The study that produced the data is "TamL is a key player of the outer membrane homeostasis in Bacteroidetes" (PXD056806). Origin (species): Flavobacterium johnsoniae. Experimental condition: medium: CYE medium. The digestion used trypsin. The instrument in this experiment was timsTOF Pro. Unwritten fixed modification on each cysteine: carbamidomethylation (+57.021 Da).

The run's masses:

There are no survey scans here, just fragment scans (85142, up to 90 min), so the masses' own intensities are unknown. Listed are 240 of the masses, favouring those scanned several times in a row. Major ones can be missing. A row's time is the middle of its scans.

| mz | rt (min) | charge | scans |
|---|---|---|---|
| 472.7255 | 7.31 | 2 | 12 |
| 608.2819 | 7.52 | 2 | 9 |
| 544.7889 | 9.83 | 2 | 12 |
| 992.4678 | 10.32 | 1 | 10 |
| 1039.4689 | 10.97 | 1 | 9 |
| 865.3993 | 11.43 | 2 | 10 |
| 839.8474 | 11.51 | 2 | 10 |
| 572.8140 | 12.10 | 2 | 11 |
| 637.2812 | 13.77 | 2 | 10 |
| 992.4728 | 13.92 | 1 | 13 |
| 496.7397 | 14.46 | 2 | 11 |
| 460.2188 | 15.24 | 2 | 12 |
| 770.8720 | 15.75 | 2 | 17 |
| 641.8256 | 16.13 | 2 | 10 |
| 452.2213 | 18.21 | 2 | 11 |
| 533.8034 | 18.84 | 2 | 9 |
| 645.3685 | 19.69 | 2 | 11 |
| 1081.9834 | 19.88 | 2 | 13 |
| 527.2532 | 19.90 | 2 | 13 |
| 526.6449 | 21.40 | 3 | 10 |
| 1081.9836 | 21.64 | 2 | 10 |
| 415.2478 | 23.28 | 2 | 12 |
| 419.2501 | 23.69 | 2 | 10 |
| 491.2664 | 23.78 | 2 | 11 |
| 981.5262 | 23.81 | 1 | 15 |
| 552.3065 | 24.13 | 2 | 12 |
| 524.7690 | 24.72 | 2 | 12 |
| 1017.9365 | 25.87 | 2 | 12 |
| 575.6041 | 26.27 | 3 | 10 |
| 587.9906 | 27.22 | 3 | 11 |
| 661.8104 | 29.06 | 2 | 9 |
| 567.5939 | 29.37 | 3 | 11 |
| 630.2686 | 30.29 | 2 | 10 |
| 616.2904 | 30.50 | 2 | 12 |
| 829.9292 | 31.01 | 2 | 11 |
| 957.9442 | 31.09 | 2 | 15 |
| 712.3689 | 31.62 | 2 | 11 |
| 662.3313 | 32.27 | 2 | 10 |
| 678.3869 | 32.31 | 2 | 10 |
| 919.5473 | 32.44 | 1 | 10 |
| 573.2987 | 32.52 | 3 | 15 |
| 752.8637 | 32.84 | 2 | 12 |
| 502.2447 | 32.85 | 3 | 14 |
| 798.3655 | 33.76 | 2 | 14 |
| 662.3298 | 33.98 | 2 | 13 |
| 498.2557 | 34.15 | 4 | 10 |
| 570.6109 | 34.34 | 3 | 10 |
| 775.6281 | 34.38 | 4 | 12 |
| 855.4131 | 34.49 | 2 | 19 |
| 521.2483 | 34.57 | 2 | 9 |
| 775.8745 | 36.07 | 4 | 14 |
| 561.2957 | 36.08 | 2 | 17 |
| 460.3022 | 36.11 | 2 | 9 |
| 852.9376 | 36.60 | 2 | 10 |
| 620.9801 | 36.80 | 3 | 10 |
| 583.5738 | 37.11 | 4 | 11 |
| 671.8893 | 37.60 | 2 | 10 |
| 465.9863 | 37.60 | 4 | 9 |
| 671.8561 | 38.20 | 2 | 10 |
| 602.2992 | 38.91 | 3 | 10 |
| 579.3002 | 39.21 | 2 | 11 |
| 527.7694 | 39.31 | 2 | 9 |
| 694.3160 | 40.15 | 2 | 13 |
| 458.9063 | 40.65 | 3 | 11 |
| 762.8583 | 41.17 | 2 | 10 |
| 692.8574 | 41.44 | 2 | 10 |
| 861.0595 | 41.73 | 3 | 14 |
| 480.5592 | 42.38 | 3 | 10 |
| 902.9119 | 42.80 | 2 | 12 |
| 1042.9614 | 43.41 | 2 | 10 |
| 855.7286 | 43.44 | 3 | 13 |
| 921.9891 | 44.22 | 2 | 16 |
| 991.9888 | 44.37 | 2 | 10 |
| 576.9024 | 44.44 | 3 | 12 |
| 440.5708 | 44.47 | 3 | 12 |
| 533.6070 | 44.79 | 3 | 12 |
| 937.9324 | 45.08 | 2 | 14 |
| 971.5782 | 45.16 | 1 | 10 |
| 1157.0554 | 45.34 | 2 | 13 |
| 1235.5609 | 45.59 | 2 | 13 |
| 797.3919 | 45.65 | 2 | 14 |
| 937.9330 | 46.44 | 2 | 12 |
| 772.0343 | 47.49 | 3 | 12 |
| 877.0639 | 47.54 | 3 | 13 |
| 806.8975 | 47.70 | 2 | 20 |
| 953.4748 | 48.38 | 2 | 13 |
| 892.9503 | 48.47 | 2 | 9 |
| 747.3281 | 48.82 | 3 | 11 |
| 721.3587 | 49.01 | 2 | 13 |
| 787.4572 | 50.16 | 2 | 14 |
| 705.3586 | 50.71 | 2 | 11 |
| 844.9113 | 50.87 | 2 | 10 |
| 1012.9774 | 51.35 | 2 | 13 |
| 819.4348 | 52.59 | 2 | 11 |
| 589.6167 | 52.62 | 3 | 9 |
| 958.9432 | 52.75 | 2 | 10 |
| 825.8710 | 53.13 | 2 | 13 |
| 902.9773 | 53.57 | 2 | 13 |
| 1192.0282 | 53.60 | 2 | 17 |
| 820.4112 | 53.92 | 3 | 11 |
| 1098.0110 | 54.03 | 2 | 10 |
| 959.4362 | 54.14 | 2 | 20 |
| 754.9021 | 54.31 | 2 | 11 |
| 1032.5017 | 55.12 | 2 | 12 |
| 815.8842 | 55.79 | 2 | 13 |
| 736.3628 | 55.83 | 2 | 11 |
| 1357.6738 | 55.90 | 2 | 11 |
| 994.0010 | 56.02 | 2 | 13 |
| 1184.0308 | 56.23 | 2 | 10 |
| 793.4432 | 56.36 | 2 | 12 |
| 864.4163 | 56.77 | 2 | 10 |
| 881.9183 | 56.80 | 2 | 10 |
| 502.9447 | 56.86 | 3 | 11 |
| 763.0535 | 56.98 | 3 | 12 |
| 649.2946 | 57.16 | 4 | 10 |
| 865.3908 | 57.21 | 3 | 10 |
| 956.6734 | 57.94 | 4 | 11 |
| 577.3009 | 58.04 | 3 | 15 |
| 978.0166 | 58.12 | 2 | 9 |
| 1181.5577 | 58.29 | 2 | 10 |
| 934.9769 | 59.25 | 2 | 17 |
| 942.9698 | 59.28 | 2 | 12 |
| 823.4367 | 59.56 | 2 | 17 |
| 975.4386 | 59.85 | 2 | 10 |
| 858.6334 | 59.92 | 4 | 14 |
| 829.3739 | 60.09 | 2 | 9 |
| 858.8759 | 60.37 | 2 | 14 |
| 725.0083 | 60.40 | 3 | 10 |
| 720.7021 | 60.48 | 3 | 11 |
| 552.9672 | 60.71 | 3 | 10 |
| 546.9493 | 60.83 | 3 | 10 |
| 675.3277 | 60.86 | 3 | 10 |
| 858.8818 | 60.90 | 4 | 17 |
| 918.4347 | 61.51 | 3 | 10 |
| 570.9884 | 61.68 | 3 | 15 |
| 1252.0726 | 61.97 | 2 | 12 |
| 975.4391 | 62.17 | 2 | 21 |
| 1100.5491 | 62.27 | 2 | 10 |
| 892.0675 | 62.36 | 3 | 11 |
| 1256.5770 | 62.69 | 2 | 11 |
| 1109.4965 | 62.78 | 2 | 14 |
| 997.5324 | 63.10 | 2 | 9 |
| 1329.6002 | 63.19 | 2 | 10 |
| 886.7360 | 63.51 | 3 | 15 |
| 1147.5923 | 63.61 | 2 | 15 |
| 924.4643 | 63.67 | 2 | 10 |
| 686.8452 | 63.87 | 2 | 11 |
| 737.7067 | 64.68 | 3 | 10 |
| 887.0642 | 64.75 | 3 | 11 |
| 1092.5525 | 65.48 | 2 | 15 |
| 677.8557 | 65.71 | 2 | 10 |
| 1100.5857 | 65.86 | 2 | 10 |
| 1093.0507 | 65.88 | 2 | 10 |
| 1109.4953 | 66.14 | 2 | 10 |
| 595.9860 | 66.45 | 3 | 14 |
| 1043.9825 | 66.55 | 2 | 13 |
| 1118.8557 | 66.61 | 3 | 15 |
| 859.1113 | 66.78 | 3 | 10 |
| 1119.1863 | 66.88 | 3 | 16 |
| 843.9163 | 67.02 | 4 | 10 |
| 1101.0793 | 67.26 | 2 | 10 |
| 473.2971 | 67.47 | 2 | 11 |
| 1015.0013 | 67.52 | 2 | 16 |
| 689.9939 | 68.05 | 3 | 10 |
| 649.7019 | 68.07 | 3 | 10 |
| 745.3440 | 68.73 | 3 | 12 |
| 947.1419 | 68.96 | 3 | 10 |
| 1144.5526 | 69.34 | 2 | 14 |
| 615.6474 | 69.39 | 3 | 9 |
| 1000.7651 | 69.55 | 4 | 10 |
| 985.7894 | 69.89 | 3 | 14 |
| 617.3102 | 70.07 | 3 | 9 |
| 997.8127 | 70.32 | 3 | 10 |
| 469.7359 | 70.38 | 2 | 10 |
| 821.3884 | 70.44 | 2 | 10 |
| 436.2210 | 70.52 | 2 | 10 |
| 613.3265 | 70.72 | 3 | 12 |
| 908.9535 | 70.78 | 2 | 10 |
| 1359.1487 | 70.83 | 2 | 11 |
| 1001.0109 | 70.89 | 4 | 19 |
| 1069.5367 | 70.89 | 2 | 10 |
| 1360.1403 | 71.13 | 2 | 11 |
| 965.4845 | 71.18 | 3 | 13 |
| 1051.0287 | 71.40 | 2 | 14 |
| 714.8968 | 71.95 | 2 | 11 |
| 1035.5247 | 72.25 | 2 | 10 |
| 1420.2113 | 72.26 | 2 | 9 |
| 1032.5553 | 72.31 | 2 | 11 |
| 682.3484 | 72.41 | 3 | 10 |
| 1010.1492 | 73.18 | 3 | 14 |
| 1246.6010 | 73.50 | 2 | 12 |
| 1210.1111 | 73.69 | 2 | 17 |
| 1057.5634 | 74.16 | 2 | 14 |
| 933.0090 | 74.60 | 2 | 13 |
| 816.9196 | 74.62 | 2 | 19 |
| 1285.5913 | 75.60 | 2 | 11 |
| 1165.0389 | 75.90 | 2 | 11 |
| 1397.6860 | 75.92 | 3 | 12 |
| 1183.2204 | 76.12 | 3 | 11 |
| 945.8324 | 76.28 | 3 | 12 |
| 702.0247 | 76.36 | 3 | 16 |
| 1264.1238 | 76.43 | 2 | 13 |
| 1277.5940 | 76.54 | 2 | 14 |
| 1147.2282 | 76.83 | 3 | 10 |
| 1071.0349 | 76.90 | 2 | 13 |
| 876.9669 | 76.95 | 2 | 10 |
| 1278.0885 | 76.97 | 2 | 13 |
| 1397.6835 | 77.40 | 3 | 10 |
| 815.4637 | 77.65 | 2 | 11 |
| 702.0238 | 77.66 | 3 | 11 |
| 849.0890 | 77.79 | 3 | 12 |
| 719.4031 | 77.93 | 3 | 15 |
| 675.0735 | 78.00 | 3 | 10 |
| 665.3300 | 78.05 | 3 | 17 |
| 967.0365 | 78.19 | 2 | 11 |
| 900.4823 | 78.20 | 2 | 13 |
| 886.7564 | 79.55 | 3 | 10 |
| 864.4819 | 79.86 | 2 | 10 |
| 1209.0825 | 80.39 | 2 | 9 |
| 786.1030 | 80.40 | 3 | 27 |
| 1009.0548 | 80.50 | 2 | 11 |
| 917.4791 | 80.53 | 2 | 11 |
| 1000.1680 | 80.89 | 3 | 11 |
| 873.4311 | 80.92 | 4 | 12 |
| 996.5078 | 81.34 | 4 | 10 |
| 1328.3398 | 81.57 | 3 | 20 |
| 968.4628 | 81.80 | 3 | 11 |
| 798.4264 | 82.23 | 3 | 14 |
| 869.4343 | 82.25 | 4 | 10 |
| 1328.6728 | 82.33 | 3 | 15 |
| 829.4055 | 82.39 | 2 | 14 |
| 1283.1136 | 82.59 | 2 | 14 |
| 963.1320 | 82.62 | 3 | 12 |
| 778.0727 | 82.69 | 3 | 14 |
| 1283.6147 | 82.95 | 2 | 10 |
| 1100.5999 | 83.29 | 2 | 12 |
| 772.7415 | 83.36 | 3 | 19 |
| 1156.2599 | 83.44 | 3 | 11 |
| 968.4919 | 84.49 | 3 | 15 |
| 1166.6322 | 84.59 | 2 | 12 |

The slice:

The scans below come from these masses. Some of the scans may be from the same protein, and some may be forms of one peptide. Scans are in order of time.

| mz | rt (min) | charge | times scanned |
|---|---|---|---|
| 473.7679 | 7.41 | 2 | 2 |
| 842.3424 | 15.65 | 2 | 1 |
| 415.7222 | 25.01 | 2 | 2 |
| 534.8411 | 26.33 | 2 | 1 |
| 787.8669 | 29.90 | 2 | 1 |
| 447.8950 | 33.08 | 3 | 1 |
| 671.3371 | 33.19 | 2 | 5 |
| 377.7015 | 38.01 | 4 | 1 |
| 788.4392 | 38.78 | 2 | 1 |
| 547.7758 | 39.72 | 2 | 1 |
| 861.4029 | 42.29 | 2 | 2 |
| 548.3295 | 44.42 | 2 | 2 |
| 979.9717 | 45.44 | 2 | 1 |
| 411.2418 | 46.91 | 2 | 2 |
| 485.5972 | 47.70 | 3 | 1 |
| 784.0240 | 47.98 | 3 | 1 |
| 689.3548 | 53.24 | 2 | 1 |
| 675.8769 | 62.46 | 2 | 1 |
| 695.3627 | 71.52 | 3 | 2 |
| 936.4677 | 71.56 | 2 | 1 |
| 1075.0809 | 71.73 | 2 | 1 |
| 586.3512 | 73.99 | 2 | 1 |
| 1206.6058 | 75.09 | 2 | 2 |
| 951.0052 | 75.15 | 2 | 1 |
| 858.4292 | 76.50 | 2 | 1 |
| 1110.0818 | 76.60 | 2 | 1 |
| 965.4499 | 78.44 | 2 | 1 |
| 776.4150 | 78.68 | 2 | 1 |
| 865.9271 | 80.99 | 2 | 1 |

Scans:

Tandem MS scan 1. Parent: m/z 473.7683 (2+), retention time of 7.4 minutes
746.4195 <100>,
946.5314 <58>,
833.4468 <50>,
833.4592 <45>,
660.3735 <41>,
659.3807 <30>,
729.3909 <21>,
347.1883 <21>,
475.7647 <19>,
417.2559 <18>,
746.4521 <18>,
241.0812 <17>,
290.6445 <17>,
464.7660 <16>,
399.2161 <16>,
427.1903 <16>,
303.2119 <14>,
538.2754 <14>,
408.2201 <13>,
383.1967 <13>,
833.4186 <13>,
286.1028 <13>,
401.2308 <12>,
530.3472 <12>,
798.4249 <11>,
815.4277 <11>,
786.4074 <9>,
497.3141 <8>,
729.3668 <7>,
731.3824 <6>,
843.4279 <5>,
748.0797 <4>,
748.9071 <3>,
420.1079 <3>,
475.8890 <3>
Fragment annotation: 303.21: y2, 408.22: y7-H2O^2+, 417.26: y3, 464.77: parent-H2O^2+, 530.35: y4, 659.38: y5, 729.39: y6-NH3, 746.42: y6, 815.43: y7-H2O, 833.45: y7, 946.53: parent
Assignment: LSSEINKR
Estimated probability: 99%
Lower-ranked matches: none
Source protein: ABC transporter related (Fjoh_2200, A5FHT7)

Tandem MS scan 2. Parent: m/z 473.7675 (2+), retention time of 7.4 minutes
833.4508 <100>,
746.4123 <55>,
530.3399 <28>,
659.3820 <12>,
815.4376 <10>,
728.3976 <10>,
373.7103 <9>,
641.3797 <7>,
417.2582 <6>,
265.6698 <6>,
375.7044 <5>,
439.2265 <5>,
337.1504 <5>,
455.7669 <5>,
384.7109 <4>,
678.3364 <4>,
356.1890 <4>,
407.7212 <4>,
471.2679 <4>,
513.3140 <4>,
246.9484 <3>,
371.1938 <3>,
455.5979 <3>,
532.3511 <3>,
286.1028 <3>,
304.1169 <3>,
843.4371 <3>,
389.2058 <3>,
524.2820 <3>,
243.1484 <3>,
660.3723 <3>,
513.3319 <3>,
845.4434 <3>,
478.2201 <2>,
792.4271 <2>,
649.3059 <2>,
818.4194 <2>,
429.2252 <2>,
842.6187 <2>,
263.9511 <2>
The same precursor as scan 1 and at about the same time. The peaks in common include scan 1's y3, y4, y5, y6 and y7.
Fragment annotation: 265.67: y4^2+, 373.71: y6^2+, 417.26: y3, 513.31: y4-NH3, 530.34: y4, 641.38: y5-H2O, 659.38: y5, 728.40: y6-H2O, 746.41: y6, 815.44: y7-H2O, 833.45: y7
Assignment: LSSEINKR
Estimated probability: 99%
Lower-ranked matches: none
Source protein: ABC transporter related (Fjoh_2200, A5FHT7)

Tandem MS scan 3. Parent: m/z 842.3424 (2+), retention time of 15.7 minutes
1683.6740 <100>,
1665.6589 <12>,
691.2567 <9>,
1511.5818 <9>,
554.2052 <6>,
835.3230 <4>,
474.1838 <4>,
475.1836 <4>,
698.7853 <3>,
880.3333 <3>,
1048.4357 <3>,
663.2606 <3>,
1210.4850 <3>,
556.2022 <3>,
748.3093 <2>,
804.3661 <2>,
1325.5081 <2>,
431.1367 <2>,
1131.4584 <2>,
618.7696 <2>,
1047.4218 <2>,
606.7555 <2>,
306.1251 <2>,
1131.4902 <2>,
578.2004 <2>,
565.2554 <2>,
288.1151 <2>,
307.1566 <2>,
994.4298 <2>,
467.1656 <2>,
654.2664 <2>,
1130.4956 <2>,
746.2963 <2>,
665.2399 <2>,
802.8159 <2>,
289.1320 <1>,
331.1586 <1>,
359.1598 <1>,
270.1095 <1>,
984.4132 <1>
Fragment annotation: 270.11: b3-H2O, 288.12: b3, 289.13: y2-H2O, 331.16: a4, 359.16: b4, 467.17: y3, 474.18: b5, 554.21: y4, 654.27: y10-H2O^2+, 663.26: y10^2+, 691.26: y5, 698.79: y11^2+, 880.33: b8, 1047.42: y8, 1130.50: b10, 1131.49: b10 iso1, 1210.49: y9, 1325.51: y10, 1511.58: y12
Assignment: ATDADYENLHSCCK
Estimated probability: 99%
Lower-ranked matches: none
Source protein: Copper chaperone CopZ (SAMN05444388_101490, A0A1M5GNC7)

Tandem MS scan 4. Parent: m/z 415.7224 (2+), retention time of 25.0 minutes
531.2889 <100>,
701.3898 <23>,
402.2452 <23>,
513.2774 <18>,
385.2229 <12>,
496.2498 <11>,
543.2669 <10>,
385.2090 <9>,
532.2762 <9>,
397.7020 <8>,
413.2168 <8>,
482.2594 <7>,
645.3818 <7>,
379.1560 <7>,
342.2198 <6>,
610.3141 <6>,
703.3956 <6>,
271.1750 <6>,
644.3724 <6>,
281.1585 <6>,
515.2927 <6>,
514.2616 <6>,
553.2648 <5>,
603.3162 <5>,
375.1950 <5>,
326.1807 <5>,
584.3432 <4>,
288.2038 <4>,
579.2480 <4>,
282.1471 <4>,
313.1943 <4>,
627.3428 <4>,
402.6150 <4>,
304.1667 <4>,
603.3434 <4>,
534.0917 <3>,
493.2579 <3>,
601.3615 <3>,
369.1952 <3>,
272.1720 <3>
Fragment annotation: 271.18: y2-NH3, 282.15: b3-H2O, 288.20: y2, 385.22: y3-NH3, 402.25: y3, 513.28: y4-H2O, 514.26: y4-NH3, 531.29: y4, 627.34: y5-NH3, 644.37: y5, 701.39: y6
Assignment: EGLENLR
Estimated probability: 99%
Lower-ranked matches: none
Source protein: UBA/THIF-type NAD/FAD binding protein (Fjoh_2776, A5FG62)

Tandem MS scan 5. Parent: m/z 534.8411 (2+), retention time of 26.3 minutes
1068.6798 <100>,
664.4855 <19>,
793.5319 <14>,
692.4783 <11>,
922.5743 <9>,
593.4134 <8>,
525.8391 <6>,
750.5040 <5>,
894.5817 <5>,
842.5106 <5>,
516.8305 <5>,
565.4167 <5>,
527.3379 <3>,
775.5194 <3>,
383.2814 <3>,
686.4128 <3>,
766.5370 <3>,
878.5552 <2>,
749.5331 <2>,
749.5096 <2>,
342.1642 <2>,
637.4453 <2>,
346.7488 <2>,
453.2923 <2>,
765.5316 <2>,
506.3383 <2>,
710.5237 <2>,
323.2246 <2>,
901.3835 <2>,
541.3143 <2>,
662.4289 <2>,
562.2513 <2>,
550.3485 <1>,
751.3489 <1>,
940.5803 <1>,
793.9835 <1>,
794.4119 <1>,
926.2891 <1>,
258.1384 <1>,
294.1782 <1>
Fragment annotation: -
Assignment: unassigned

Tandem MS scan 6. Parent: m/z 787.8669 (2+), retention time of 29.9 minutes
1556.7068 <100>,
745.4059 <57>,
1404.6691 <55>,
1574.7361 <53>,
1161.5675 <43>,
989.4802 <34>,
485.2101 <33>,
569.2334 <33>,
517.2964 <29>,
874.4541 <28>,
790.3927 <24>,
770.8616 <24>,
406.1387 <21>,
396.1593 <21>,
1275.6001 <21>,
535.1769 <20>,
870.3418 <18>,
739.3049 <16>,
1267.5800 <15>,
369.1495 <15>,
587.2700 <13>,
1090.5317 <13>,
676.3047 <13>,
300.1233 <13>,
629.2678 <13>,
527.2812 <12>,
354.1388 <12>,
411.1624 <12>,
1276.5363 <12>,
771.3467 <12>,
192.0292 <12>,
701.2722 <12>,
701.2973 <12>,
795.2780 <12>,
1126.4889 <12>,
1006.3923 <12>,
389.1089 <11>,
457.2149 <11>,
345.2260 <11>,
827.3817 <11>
Fragment annotation: 396.16: b4-H2O, 457.21: a5, 485.21: b5, 517.30: y5, 569.23: b6-NH3, 701.30: b7, 745.41: y7, 874.45: y8, 989.48: y9, 1090.53: y10, 1161.57: y11, 1275.60: y12, 1574.74: parent
Assignment: GNQNATDEEVIDAAK
Estimated probability: 99%
Lower-ranked matches: none
Source protein: ABC transporter related (Fjoh_2200, A5FHT7)

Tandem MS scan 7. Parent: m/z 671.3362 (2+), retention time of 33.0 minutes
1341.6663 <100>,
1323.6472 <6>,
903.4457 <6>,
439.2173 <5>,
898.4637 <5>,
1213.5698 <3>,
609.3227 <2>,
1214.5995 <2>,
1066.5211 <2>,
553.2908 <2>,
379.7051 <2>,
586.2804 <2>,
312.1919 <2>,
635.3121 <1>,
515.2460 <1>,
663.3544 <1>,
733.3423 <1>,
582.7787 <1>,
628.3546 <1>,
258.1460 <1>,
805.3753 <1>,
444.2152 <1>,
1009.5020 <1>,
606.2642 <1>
Fragment annotation: 258.15: y2-H2O, 439.22: y3, 515.25: b5, 586.28: b6, 609.32: y5, 733.34: b7, 898.46: y8, 903.45: b9, 1009.50: y9-H2O, 1066.52: b10, 1213.57: y11, 1341.67: parent
Assignment: KGEEAAFAVYEK
Estimated probability: 99%
Lower-ranked matches: none
Source protein: NTE family protein (SAMN05444388_10988, A0A1M5S1J3)

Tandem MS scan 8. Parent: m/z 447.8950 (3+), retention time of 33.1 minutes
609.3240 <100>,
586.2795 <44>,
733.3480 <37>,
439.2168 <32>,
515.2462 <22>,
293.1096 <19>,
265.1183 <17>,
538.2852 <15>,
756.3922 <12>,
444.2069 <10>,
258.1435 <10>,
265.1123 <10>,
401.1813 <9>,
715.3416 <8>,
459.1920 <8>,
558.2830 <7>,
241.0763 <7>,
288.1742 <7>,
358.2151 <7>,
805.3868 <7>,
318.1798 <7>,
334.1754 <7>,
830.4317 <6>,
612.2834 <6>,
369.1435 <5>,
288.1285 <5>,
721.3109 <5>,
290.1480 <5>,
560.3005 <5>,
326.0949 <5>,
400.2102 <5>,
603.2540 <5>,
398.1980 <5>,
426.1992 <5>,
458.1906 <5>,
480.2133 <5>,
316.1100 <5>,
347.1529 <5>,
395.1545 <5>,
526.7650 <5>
The same neutral mass as scan 7, in a different charge state and at about the same time. Recurring here: that scan's b5, b6, b7, y3 and y5.
Fragment annotation: 258.14: y2-H2O, 265.12: internal-YE-CO, 290.15: internal-AAF, 293.11: internal-YE, 316.11: internal-GEE, 318.18: internal-FAV, 334.18: internal-AVY, 426.20: b4-H2O, 439.22: y3, 444.21: b4, 515.25: b5, 538.29: y4, 558.28: a6, 586.28: b6, 609.32: y5, 715.34: b7-H2O, 733.35: b7, 756.39: y6
Assignment: KGEEAAFAVYEK
Estimated probability: 99%
Lower-ranked matches: none
Source protein: NTE family protein (SAMN05444388_10988, A0A1M5S1J3)

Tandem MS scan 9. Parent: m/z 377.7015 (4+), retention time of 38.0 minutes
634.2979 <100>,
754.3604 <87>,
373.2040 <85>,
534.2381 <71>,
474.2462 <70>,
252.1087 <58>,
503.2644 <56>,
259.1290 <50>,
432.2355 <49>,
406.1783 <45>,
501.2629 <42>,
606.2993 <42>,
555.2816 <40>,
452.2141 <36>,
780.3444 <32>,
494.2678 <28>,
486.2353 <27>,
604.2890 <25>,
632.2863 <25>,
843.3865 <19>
Fragment annotation: 373.20: parent-H2O^4+, 503.26: parent^3+
Assignment: MQKVEIDEKLM(ox)K
Estimated probability: 40%
Lower-ranked matches: M(ox)QKVEIDEKLMK (20%)
The fragments leave the site open.
Source protein: a variant or close relative of Ca-activated chloride channel family protein (SAMN05444388_10996, A0A1M5S2A4), if the peptide is right

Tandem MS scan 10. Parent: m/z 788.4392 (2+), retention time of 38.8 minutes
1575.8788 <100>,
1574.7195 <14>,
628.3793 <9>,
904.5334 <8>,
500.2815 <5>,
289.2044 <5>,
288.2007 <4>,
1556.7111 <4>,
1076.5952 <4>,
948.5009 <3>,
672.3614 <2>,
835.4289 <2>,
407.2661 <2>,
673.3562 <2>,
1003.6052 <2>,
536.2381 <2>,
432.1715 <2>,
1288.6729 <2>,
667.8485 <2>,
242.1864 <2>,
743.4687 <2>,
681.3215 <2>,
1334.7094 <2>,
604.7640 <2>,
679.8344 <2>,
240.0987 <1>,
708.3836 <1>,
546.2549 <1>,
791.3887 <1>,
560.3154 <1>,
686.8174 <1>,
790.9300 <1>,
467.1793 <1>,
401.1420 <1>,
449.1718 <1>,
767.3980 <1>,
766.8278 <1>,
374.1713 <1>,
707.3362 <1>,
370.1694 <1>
Fragment annotation: 242.19: b2, 288.20: y2, 500.28: y4, 628.38: y5, 667.85: y11^2+, 672.36: b6, 835.43: b7, 904.53: y7, 948.50: b8, 1003.61: y8, 1076.60: b9, 1288.67: b11, 1334.71: y11, 1575.88: parent
Assignment: IKDTDVYIKPDIR
Estimated probability: 99%
Lower-ranked matches: none
Source protein: NTE family protein (SAMN05444388_10988, A0A1M5S1J3)

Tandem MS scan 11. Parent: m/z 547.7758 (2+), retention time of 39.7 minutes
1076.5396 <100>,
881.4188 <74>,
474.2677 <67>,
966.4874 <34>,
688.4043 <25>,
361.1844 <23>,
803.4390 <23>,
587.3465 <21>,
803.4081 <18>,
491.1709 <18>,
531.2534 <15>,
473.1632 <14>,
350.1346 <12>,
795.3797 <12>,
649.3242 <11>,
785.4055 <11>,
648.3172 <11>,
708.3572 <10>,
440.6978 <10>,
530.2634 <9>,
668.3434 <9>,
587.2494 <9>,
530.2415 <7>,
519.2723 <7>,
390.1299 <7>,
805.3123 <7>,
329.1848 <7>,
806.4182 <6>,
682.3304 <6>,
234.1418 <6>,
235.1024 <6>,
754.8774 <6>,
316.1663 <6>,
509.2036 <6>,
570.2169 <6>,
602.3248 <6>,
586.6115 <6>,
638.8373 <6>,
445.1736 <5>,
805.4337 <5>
Fragment annotation: 361.18: y3, 390.13: b3-NH3, 474.27: y4, 491.17: b4-NH3, 587.35: y5, 688.40: y6, 785.41: y7-H2O, 803.44: y7, 966.49: y8
Assignment: QYDTILGER
Estimated probability: 99%
Lower-ranked matches: none
Source protein: ABC transporter related (Fjoh_2200, A5FHT7)

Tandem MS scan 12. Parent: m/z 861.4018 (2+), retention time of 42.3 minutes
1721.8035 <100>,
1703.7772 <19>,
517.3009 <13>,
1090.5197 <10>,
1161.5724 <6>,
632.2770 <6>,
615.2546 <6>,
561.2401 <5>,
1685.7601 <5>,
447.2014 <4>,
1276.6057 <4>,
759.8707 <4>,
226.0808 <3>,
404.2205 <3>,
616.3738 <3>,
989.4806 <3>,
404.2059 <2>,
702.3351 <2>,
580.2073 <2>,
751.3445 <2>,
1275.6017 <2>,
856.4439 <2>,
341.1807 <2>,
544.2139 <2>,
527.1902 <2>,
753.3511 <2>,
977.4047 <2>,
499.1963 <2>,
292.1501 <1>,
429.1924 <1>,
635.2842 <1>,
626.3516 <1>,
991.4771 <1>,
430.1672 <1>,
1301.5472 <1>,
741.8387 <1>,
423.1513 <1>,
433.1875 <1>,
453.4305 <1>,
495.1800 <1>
Against scan 6, this peptide measures about 147.07 Da heavier. Recurring here: that scan's y5, y9, y10, y11 and y12. Moved by the same mass: scan 6's b5 to 632.28 (b6 here).
Fragment annotation: 404.22: y4, 429.19: b4-H2O, 430.17: b4-NH3, 447.20: b4, 517.30: y5, 544.21: b5-NH3, 561.24: b5, 615.25: b6-NH3, 616.37: y6, 632.28: b6, 702.34: y13^2+, 856.44: y8-H2O, 977.40: b9, 989.48: y9, 1090.52: y10, 1161.57: y11, 1275.60: y12, 1301.55: b12-NH3, 1721.80: parent
Assignment: FGNQNATDEEVIDAAK
Estimated probability: 99%
Lower-ranked matches: none
Source protein: ABC transporter related (Fjoh_2200, A5FHT7)

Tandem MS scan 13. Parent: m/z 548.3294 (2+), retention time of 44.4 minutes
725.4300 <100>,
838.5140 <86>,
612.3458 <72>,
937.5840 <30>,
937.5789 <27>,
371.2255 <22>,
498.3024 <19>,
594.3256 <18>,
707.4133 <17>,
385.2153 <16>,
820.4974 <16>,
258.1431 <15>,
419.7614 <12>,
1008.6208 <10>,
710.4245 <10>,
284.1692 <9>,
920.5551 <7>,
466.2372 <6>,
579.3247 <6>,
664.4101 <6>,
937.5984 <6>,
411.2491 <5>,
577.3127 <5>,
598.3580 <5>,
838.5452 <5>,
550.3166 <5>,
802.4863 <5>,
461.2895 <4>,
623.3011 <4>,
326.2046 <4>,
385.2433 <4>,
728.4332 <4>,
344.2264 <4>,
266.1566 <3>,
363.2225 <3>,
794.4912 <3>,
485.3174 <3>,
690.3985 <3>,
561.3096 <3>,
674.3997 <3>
Fragment annotation: 258.14: b3, 284.17: y2, 363.22: y6^2+, 371.23: b4, 385.22: y3, 411.25: y7-NH3^2+, 419.76: y7^2+, 466.24: internal-NLTH, 498.30: y4, 598.36: b6, 612.35: y5, 707.41: y6-H2O, 725.43: y6, 820.50: y7-H2O, 838.51: y7, 920.56: y8-NH3, 937.58: y8, 1008.62: y9
Assignment: SAVLLNLTHK
Estimated probability: 99%
Lower-ranked matches: none
Source protein: NTE family protein (SAMN05444388_10988, A0A1M5S1J3)

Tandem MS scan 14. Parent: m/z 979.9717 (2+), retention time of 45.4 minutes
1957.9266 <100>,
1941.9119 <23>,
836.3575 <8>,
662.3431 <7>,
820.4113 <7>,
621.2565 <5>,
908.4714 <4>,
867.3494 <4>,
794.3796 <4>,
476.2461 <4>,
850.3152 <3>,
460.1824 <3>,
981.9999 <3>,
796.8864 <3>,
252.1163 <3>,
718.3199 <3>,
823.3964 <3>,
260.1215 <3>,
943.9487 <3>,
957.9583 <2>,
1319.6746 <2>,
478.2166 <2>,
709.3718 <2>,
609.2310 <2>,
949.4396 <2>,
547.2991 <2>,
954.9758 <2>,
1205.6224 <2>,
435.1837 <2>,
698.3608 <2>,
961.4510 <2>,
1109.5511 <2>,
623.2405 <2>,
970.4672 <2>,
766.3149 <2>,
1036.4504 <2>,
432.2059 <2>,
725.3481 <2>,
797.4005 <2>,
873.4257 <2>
Fragment annotation: 460.18: b4-NH3, 476.25: y4, 623.24: b5-NH3, 662.34: y6, 820.41: y8, 823.40: y15^2+, 836.36: b7-NH3, 873.43: y9-H2O, 961.45: y10-NH3, 1205.62: y12, 1319.67: y13
Assignment: QNAYYNVQSASASVTEAR
Estimated probability: 90%
Lower-ranked matches: none
Source protein: HlyD family secretion protein (SAMN05444388_101241, A0A1M6RF54)

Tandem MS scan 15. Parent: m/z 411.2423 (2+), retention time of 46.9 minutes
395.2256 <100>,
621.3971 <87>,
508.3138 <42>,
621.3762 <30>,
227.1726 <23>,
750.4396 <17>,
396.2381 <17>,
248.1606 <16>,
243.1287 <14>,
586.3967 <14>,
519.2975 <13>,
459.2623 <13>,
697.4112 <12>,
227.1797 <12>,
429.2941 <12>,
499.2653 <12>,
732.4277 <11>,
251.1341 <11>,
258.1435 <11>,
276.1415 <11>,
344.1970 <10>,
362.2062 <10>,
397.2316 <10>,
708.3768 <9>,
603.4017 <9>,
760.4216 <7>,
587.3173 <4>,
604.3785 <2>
Fragment annotation: 248.16: y2, 344.20: internal-LFT-H2O, 362.21: internal-LFT, 395.23: y3, 508.31: y4, 621.40: y5, 732.43: y6-H2O, 750.44: y6
Assignment: AELLFTK
Estimated probability: 99%
Lower-ranked matches: none
Source protein: UBA/THIF-type NAD/FAD binding protein (Fjoh_2776, A5FG62)

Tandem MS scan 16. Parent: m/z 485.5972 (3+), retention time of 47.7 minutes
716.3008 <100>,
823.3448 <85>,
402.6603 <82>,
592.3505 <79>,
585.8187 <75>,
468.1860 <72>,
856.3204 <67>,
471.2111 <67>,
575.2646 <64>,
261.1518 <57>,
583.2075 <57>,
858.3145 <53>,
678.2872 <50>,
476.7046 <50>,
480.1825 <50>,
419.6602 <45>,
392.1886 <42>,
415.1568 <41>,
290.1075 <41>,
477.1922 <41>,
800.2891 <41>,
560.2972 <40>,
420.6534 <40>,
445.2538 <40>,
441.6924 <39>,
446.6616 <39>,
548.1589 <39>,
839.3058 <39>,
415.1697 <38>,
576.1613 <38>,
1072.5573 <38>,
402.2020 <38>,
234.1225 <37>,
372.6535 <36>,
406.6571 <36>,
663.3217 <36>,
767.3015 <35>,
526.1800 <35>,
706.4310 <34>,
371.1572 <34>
Fragment annotation: 261.15: y2, 585.82: y10^2+, 592.35: y5
Assignment: NAVVHDNIIAFNK
Estimated probability: 90%
Lower-ranked matches: none
Source protein: ABC transporter related (Fjoh_2200, A5FHT7)

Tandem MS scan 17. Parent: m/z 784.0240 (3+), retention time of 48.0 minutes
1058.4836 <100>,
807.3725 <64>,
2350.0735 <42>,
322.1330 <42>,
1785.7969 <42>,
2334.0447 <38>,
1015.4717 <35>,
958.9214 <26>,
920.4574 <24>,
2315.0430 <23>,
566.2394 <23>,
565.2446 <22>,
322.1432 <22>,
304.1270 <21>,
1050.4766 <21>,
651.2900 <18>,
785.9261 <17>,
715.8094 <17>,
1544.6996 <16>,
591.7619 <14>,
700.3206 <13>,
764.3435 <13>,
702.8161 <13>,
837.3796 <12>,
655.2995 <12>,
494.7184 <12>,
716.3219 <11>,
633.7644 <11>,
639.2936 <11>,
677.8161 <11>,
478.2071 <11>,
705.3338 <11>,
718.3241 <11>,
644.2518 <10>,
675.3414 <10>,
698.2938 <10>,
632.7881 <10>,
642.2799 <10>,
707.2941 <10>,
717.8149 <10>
Fragment annotation: 304.13: b3-H2O, 322.14: b3, 565.24: y5, 707.29: b12-NH3^2+, 715.81: b12^2+, 764.34: y13-NH3^2+, 807.37: y7, 920.46: y8, 1058.48: y18^2+, 1544.70: y13, 2350.07: parent
Assignment: AYSLENQHQNNMIELSDESK
Estimated probability: 90%
Lower-ranked matches: none
Source protein: ABC transporter related (Fjoh_2200, A5FHT7)

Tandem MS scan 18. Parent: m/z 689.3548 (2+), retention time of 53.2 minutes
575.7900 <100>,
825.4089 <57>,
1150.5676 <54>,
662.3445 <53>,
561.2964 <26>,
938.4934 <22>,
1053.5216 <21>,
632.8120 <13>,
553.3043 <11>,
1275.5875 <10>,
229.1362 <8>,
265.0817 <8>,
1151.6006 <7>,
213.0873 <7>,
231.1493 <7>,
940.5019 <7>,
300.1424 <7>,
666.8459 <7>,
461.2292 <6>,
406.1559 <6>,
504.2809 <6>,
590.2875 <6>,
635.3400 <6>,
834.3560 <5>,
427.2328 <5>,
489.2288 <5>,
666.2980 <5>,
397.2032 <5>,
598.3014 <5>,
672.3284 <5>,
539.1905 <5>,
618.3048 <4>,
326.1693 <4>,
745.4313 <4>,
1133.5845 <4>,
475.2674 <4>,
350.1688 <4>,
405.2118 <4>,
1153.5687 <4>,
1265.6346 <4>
Fragment annotation: 213.09: internal-PD, 326.17: internal-PDL, 561.30: y5, 575.79: y10^2+, 632.81: y11^2+, 662.34: y6, 825.41: y7, 938.49: y8, 1053.52: y9, 1150.57: y10
Assignment: INPDLYTSGLER
Estimated probability: 99%
Lower-ranked matches: none
Source protein: HlyD family secretion protein (SAMN05444388_101241, A0A1M6RF54)

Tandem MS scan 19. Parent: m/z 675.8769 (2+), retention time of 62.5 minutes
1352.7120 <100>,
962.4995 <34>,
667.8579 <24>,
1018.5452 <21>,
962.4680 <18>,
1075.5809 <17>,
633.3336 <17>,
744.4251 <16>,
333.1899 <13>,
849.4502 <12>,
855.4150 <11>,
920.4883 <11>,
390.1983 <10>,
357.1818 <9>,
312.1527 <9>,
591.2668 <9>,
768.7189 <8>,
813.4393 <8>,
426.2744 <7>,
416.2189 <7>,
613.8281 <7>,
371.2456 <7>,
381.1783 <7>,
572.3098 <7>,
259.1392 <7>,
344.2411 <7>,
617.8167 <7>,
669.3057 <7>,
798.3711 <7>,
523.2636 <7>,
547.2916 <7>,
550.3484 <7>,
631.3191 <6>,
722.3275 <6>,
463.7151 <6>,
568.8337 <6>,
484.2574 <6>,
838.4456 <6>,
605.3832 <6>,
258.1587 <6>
Fragment annotation: 258.16: b2-H2O, 259.14: b2-NH3, 333.19: y2, 371.25: b3-H2O, 390.20: internal-FIE, 633.33: y5, 962.50: y8, 1018.55: b9, 1075.58: y9
Assignment: KFIESLSNVWK
Estimated probability: 90%
Lower-ranked matches: none
Source protein: Protein translocase subunit SecY (secY, A0A1M7D911)

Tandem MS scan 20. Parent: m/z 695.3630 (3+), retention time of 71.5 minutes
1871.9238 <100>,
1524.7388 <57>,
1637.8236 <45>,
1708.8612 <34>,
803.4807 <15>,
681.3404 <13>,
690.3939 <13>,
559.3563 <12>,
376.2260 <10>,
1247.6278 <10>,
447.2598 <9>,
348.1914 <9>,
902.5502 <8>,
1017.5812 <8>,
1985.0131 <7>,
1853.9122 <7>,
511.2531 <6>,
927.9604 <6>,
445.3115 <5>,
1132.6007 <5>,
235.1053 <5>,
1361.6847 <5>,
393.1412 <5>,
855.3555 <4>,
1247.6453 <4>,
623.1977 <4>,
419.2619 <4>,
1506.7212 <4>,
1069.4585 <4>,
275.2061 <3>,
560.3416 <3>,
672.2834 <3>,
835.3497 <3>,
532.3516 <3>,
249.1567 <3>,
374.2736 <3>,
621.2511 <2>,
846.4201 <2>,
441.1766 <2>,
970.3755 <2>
Fragment annotation: 275.21: y2, 348.19: internal-IYA, 374.27: y3, 376.23: b3, 393.14: internal-YND, 419.26: a4, 445.31: y4, 447.26: b4, 511.25: internal-YAIY, 532.35: a5, 559.36: y5, 560.34: b5, 681.34: y12^2+, 690.39: y6, 803.48: y7, 846.42: y15-NH3^2+, 902.55: y8, 927.96: y16-NH3^2+, 1017.58: y9, 1132.60: y10, 1247.63: y11, 1361.68: y12, 1506.72: y13-H2O, 1524.74: y13, 1637.82: y14, 1708.86: y15, 1853.91: y16-H2O, 1871.92: y16, 1985.01: y17
Assignment: VIYAIYNDDDVLMNAVKK
Estimated probability: 99%
Lower-ranked matches: none
Source protein: Quinol:cytochrome c oxidoreductase membrane protein (SAMN05444388_101278, A0A1M5G713)

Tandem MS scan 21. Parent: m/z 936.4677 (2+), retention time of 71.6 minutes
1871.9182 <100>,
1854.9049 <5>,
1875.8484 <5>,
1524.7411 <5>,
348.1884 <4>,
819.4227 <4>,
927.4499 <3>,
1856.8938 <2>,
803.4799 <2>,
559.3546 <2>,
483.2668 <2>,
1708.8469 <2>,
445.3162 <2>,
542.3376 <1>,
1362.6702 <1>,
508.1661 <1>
Against scan 20, this peptide measures about 212.15 Da lighter. The peaks in common include that scan's y4, y5, y7, y13 and y15. Shifted by that mass: scan 20's b5 to 348.19 (b3 here).
Fragment annotation: 348.19: b3, 445.32: y4, 542.34: y5-NH3, 559.35: y5, 803.48: y7, 819.42: y14^2+, 927.45: parent-H2O^2+, 1524.74: y13, 1708.85: y15, 1871.92: parent
Assignment: YAIYNDDDVLMNAVKK
Estimated probability: 90%
Lower-ranked matches: none
Source protein: Quinol:cytochrome c oxidoreductase membrane protein (SAMN05444388_101278, A0A1M5G713)

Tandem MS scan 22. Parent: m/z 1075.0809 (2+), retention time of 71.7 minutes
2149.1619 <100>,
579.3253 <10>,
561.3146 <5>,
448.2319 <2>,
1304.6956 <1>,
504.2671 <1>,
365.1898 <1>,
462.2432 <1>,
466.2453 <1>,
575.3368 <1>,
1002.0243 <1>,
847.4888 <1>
Fragment annotation: 365.19: b4, 448.23: b5-H2O, 466.25: b5, 561.31: b6-H2O, 579.33: b6, 1002.02: b21^2+, 2149.16: parent
Assignment: GAHVTLPGIDATQLTGLAGQTK
Estimated probability: 60%
Lower-ranked matches: none
Source protein: Protein translocase subunit SecY (secY, A0A1M7D911), if the peptide is right

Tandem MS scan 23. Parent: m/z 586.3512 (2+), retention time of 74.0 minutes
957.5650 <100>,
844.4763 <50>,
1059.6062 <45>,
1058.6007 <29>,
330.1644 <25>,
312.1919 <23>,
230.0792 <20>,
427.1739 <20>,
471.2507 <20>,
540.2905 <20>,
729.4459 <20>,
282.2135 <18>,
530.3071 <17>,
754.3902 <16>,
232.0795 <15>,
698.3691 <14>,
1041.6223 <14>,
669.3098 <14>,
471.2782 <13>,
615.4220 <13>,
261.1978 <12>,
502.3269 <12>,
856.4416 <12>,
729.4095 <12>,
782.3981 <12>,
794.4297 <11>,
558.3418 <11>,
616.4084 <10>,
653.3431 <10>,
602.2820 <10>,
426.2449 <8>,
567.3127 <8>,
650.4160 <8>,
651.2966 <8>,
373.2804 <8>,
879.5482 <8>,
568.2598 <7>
Fragment annotation: 330.16: internal-TLD, 373.28: y3, 502.33: y4, 653.34: b6-NH3, 729.45: y6, 782.40: b7-NH3, 844.48: y7, 957.57: y8, 1058.60: y9
Assignment: ITLDNLELLK
Estimated probability: 99%
Lower-ranked matches: none
Source protein: dTDP-4-dehydrorhamnose reductase (Fjoh_0332, A5FN47)

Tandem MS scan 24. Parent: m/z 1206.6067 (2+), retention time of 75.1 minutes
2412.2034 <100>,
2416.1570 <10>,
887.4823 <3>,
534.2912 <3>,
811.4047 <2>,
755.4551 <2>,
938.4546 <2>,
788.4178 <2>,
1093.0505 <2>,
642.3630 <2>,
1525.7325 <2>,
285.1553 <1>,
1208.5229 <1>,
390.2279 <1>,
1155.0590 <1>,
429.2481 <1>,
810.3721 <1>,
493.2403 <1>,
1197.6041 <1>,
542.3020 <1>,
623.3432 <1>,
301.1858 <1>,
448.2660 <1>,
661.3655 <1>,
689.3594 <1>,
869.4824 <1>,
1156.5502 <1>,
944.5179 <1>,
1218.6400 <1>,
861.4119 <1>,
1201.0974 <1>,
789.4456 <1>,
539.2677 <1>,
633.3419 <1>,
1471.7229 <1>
Fragment annotation: 301.19: y3-H2O, 390.23: y4, 429.25: y5-H2O, 534.29: y6, 623.34: b7-H2O, 788.42: b8, 869.48: b9-H2O, 887.48: b9, 938.45: y10, 944.52: b10, 1093.05: y22^2+, 1197.60: parent-H2O^2+, 1525.73: y16, 2412.20: parent
Assignment: VGAVNSIFVGSSNELGAFESGATAK
Estimated probability: 90%
Lower-ranked matches: none
Source protein: Multidrug efflux pump Tap (SAMN05444388_111112, A0A1M5TFB4)

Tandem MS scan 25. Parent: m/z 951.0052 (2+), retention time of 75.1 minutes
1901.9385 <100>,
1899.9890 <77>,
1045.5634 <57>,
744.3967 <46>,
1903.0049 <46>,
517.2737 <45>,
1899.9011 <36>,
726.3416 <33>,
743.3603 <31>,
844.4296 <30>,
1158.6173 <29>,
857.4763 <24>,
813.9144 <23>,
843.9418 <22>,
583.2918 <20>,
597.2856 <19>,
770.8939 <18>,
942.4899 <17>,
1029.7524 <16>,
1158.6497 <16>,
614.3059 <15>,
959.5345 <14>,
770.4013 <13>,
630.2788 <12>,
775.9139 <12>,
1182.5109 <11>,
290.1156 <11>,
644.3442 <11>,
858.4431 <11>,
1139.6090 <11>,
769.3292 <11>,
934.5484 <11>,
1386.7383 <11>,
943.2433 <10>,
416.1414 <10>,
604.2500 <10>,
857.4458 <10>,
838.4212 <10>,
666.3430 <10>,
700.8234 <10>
Fragment annotation: 416.14: internal-DGNE, 517.27: y4, 597.29: b6-NH3, 614.31: b6, 644.34: y11^2+, 726.34: b7-NH3, 743.36: b7, 744.40: y6, 838.42: b8-H2O, 843.94: y15^2+, 857.48: y7, 942.49: parent-NH3^2+, 1045.56: y9, 1139.61: b11-H2O, 1158.65: y10
Assignment: ITIDGNEISTLNLNDLR
Estimated probability: 90%
Lower-ranked matches: none
Source protein: ABC transporter related (Fjoh_2200, A5FHT7)

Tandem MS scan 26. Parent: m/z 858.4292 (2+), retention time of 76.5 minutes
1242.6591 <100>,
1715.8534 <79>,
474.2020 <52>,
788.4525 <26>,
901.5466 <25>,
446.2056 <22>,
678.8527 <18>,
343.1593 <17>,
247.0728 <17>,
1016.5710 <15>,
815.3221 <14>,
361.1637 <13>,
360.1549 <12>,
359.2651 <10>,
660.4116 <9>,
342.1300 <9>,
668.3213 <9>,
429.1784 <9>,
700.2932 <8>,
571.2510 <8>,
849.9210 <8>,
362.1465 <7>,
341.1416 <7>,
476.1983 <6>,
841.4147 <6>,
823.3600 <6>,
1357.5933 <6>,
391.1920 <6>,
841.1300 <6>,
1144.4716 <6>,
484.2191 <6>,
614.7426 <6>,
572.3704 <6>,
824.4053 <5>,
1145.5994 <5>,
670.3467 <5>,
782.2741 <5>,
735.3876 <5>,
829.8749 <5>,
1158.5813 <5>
Fragment annotation: -
Assignment: unidentified

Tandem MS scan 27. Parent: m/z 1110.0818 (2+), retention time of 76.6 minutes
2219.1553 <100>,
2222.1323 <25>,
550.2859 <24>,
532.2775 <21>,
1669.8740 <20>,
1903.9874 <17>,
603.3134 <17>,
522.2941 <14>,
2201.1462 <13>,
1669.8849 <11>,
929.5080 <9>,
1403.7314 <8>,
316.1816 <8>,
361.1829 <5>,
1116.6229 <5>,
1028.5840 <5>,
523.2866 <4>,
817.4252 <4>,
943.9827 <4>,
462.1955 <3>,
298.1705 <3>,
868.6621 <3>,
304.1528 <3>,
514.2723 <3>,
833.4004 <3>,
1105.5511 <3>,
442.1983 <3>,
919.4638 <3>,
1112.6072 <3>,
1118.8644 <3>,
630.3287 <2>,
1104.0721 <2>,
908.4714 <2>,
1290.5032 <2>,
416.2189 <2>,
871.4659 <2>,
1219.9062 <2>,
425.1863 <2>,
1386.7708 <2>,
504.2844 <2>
Fragment annotation: 298.17: b3-H2O, 316.18: b3, 361.18: y3, 522.29: a5, 532.28: b5-H2O, 550.29: b5, 603.31: y5, 833.40: b8, 929.51: y8, 943.98: y18-NH3^2+, 1028.58: y9, 1386.77: y13, 1403.73: b14, 1669.87: y16, 1903.99: y18, 2219.16: parent
Assignment: TTIYAPADGTISVLNVELGER
Estimated probability: 90%
Lower-ranked matches: none
Source protein: HlyD family secretion protein (SAMN05444388_101241, A0A1M6RF54)

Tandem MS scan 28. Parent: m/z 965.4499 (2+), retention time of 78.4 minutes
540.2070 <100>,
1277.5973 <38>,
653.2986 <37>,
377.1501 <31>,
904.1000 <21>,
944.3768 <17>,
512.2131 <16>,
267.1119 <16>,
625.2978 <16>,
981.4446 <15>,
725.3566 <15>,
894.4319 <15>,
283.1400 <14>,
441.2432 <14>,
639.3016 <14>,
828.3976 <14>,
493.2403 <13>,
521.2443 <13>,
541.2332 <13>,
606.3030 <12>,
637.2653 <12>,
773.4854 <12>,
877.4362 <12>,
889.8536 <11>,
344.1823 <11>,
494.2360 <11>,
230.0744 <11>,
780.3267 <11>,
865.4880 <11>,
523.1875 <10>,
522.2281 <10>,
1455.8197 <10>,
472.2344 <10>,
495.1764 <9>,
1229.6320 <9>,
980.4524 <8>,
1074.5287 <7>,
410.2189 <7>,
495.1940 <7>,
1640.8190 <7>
Fragment annotation: 230.07: b2, 344.18: internal-LTE, 377.15: b3, 512.21: a4, 522.23: y4, 523.19: b4-NH3, 540.21: b4, 625.30: a5, 637.27: y5, 639.30: y11^2+, 653.30: b5, 980.45: y8, 1277.60: y11
Assignment: DNFYIPSLTEIDMDTR
Estimated probability: 90%
Lower-ranked matches: none
Source protein: Glycosyl transferase family 2 (SAMN05444388_105261, A0A1M5P8C9)

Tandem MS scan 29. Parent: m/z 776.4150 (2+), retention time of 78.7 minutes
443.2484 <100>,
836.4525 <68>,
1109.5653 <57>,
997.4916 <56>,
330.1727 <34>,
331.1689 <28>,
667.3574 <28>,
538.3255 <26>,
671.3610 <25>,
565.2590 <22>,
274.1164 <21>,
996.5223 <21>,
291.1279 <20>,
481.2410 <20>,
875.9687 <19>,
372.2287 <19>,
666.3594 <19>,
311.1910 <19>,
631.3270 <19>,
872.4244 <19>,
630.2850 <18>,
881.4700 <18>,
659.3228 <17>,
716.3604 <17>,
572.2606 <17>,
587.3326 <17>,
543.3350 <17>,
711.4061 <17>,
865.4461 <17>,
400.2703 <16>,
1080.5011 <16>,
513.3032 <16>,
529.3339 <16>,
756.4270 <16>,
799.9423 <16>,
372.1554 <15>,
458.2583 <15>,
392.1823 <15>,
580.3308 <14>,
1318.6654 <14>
Fragment annotation: 443.25: b4, 538.33: b5-H2O, 666.36: y6, 667.36: y12-H2O^2+, 716.36: b6, 836.45: y8, 1109.57: y10
Assignment: TVELLCGLSFVTGR
Estimated probability: 60%
Lower-ranked matches: none
Source protein: DoxX protein (SAMN05444388_106127, A0A1M7CE43), if the peptide is right

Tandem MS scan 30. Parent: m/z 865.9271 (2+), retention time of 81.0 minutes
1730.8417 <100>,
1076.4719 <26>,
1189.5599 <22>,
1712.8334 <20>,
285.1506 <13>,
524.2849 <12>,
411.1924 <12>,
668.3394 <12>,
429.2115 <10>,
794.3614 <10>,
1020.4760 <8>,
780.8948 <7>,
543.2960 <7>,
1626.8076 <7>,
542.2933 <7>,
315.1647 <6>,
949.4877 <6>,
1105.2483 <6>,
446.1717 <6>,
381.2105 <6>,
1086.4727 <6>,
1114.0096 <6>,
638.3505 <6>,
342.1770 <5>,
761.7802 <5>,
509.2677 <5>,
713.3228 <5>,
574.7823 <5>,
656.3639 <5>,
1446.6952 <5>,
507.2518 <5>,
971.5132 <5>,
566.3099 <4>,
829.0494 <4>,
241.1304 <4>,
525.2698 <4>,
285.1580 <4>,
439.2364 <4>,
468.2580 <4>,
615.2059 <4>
Fragment annotation: 285.16: b3, 315.16: internal-GLGS, 342.18: b4, 381.21: y3, 411.19: b5-H2O, 429.21: b5, 509.27: y5, 524.28: b6-H2O, 525.27: b6-NH3, 542.29: b6, 638.35: b7-NH3, 1076.47: y10, 1189.56: y11, 1446.70: y14, 1730.84: parent
Assignment: NGLGSILDM(ox)FTGGAFSK
Estimated probability: 90%
Lower-ranked matches: none
Source protein: Protein translocase subunit SecY (secY, A0A1M7D911)

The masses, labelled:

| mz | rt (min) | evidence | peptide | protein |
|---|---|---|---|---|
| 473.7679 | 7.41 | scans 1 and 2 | LSSEINKR | ABC transporter related (A5FHT7) |
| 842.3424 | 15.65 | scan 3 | ATDADYENLHSCCK | Copper chaperone CopZ (A0A1M5GNC7) |
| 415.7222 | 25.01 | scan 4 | EGLENLR | UBA/THIF-type NAD/FAD binding protein (A5FG62) |
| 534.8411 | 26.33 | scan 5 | not assigned | - |
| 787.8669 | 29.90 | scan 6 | GNQNATDEEVIDAAK | ABC transporter related (A5FHT7) |
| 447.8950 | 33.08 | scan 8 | KGEEAAFAVYEK | NTE family protein (A0A1M5S1J3) |
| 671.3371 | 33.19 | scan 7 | KGEEAAFAVYEK | NTE family protein (A0A1M5S1J3) |
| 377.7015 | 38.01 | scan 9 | MQKVEIDEKLM(ox)K (only a guess) | a variant or close relative of Ca-activated chloride channel family protein (A0A1M5S2A4), if the peptide is right |
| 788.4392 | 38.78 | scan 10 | IKDTDVYIKPDIR | NTE family protein (A0A1M5S1J3) |
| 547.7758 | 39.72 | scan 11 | QYDTILGER | ABC transporter related (A5FHT7) |
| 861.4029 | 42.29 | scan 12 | FGNQNATDEEVIDAAK | ABC transporter related (A5FHT7) |
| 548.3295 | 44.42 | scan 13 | SAVLLNLTHK | NTE family protein (A0A1M5S1J3) |
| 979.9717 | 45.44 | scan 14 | QNAYYNVQSASASVTEAR | HlyD family secretion protein (A0A1M6RF54) |
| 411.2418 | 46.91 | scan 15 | AELLFTK | UBA/THIF-type NAD/FAD binding protein (A5FG62) |
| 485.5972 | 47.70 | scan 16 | NAVVHDNIIAFNK | ABC transporter related (A5FHT7) |
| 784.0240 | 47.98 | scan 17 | AYSLENQHQNNMIELSDESK | ABC transporter related (A5FHT7) |
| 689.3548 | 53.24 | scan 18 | INPDLYTSGLER | HlyD family secretion protein (A0A1M6RF54) |
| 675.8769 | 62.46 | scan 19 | KFIESLSNVWK | secY |
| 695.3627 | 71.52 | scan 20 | VIYAIYNDDDVLMNAVKK | Quinol:cytochrome c oxidoreductase membrane protein (A0A1M5G713) |
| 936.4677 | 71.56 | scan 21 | YAIYNDDDVLMNAVKK | Quinol:cytochrome c oxidoreductase membrane protein (A0A1M5G713) |
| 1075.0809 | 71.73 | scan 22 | GAHVTLPGIDATQLTGLAGQTK (uncertain) | secY, if the peptide is right |
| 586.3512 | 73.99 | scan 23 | ITLDNLELLK | dTDP-4-dehydrorhamnose reductase (A5FN47) |
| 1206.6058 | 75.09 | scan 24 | VGAVNSIFVGSSNELGAFESGATAK | Multidrug efflux pump Tap (A0A1M5TFB4) |
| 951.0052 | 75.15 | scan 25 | ITIDGNEISTLNLNDLR | ABC transporter related (A5FHT7) |
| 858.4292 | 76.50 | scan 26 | not assigned | - |
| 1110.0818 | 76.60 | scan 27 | TTIYAPADGTISVLNVELGER | HlyD family secretion protein (A0A1M6RF54) |
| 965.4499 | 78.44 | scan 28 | DNFYIPSLTEIDMDTR | Glycosyl transferase family 2 (A0A1M5P8C9) |
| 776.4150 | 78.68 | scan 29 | TVELLCGLSFVTGR (uncertain) | DoxX protein (A0A1M7CE43), if the peptide is right |
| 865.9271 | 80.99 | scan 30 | NGLGSILDM(ox)FTGGAFSK | secY |

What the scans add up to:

- Scans 1, 2, 6, 11, 12, 16, 17 and 25: 7 peptides of ABC transporter related (Fjoh_2200, A5FHT7). These scans cover residues 191-198, 225-244, 407-423 and 446-483 of its 592 residues.
- Scans 4 and 15: 2 peptides of UBA/THIF-type NAD/FAD binding protein (Fjoh_2776, A5FG62). These scans cover residues 8-21 of its 237 residues.
- Scans 7, 8, 10 and 13: 3 peptides of NTE family protein (SAMN05444388_10988, A0A1M5S1J3). These scans cover residues 291-303, 319-330 and 442-451 of its 760 residues.
- Scans 14, 18 and 27: 3 peptides of HlyD family secretion protein (SAMN05444388_101241, A0A1M6RF54). These scans cover residues 94-105, 163-180 and 186-206 of its 429 residues.
- Scans 19 and 30: 2 peptides of Protein translocase subunit SecY (secY, A0A1M7D911). These scans cover residues 3-13 and 56-72 of its 448 residues. Scan 22 may belong here too.
- Scans 20 and 21: 2 peptides of Quinol:cytochrome c oxidoreductase membrane protein (SAMN05444388_101278, A0A1M5G713). These scans cover residues 5-22 of its 174 residues.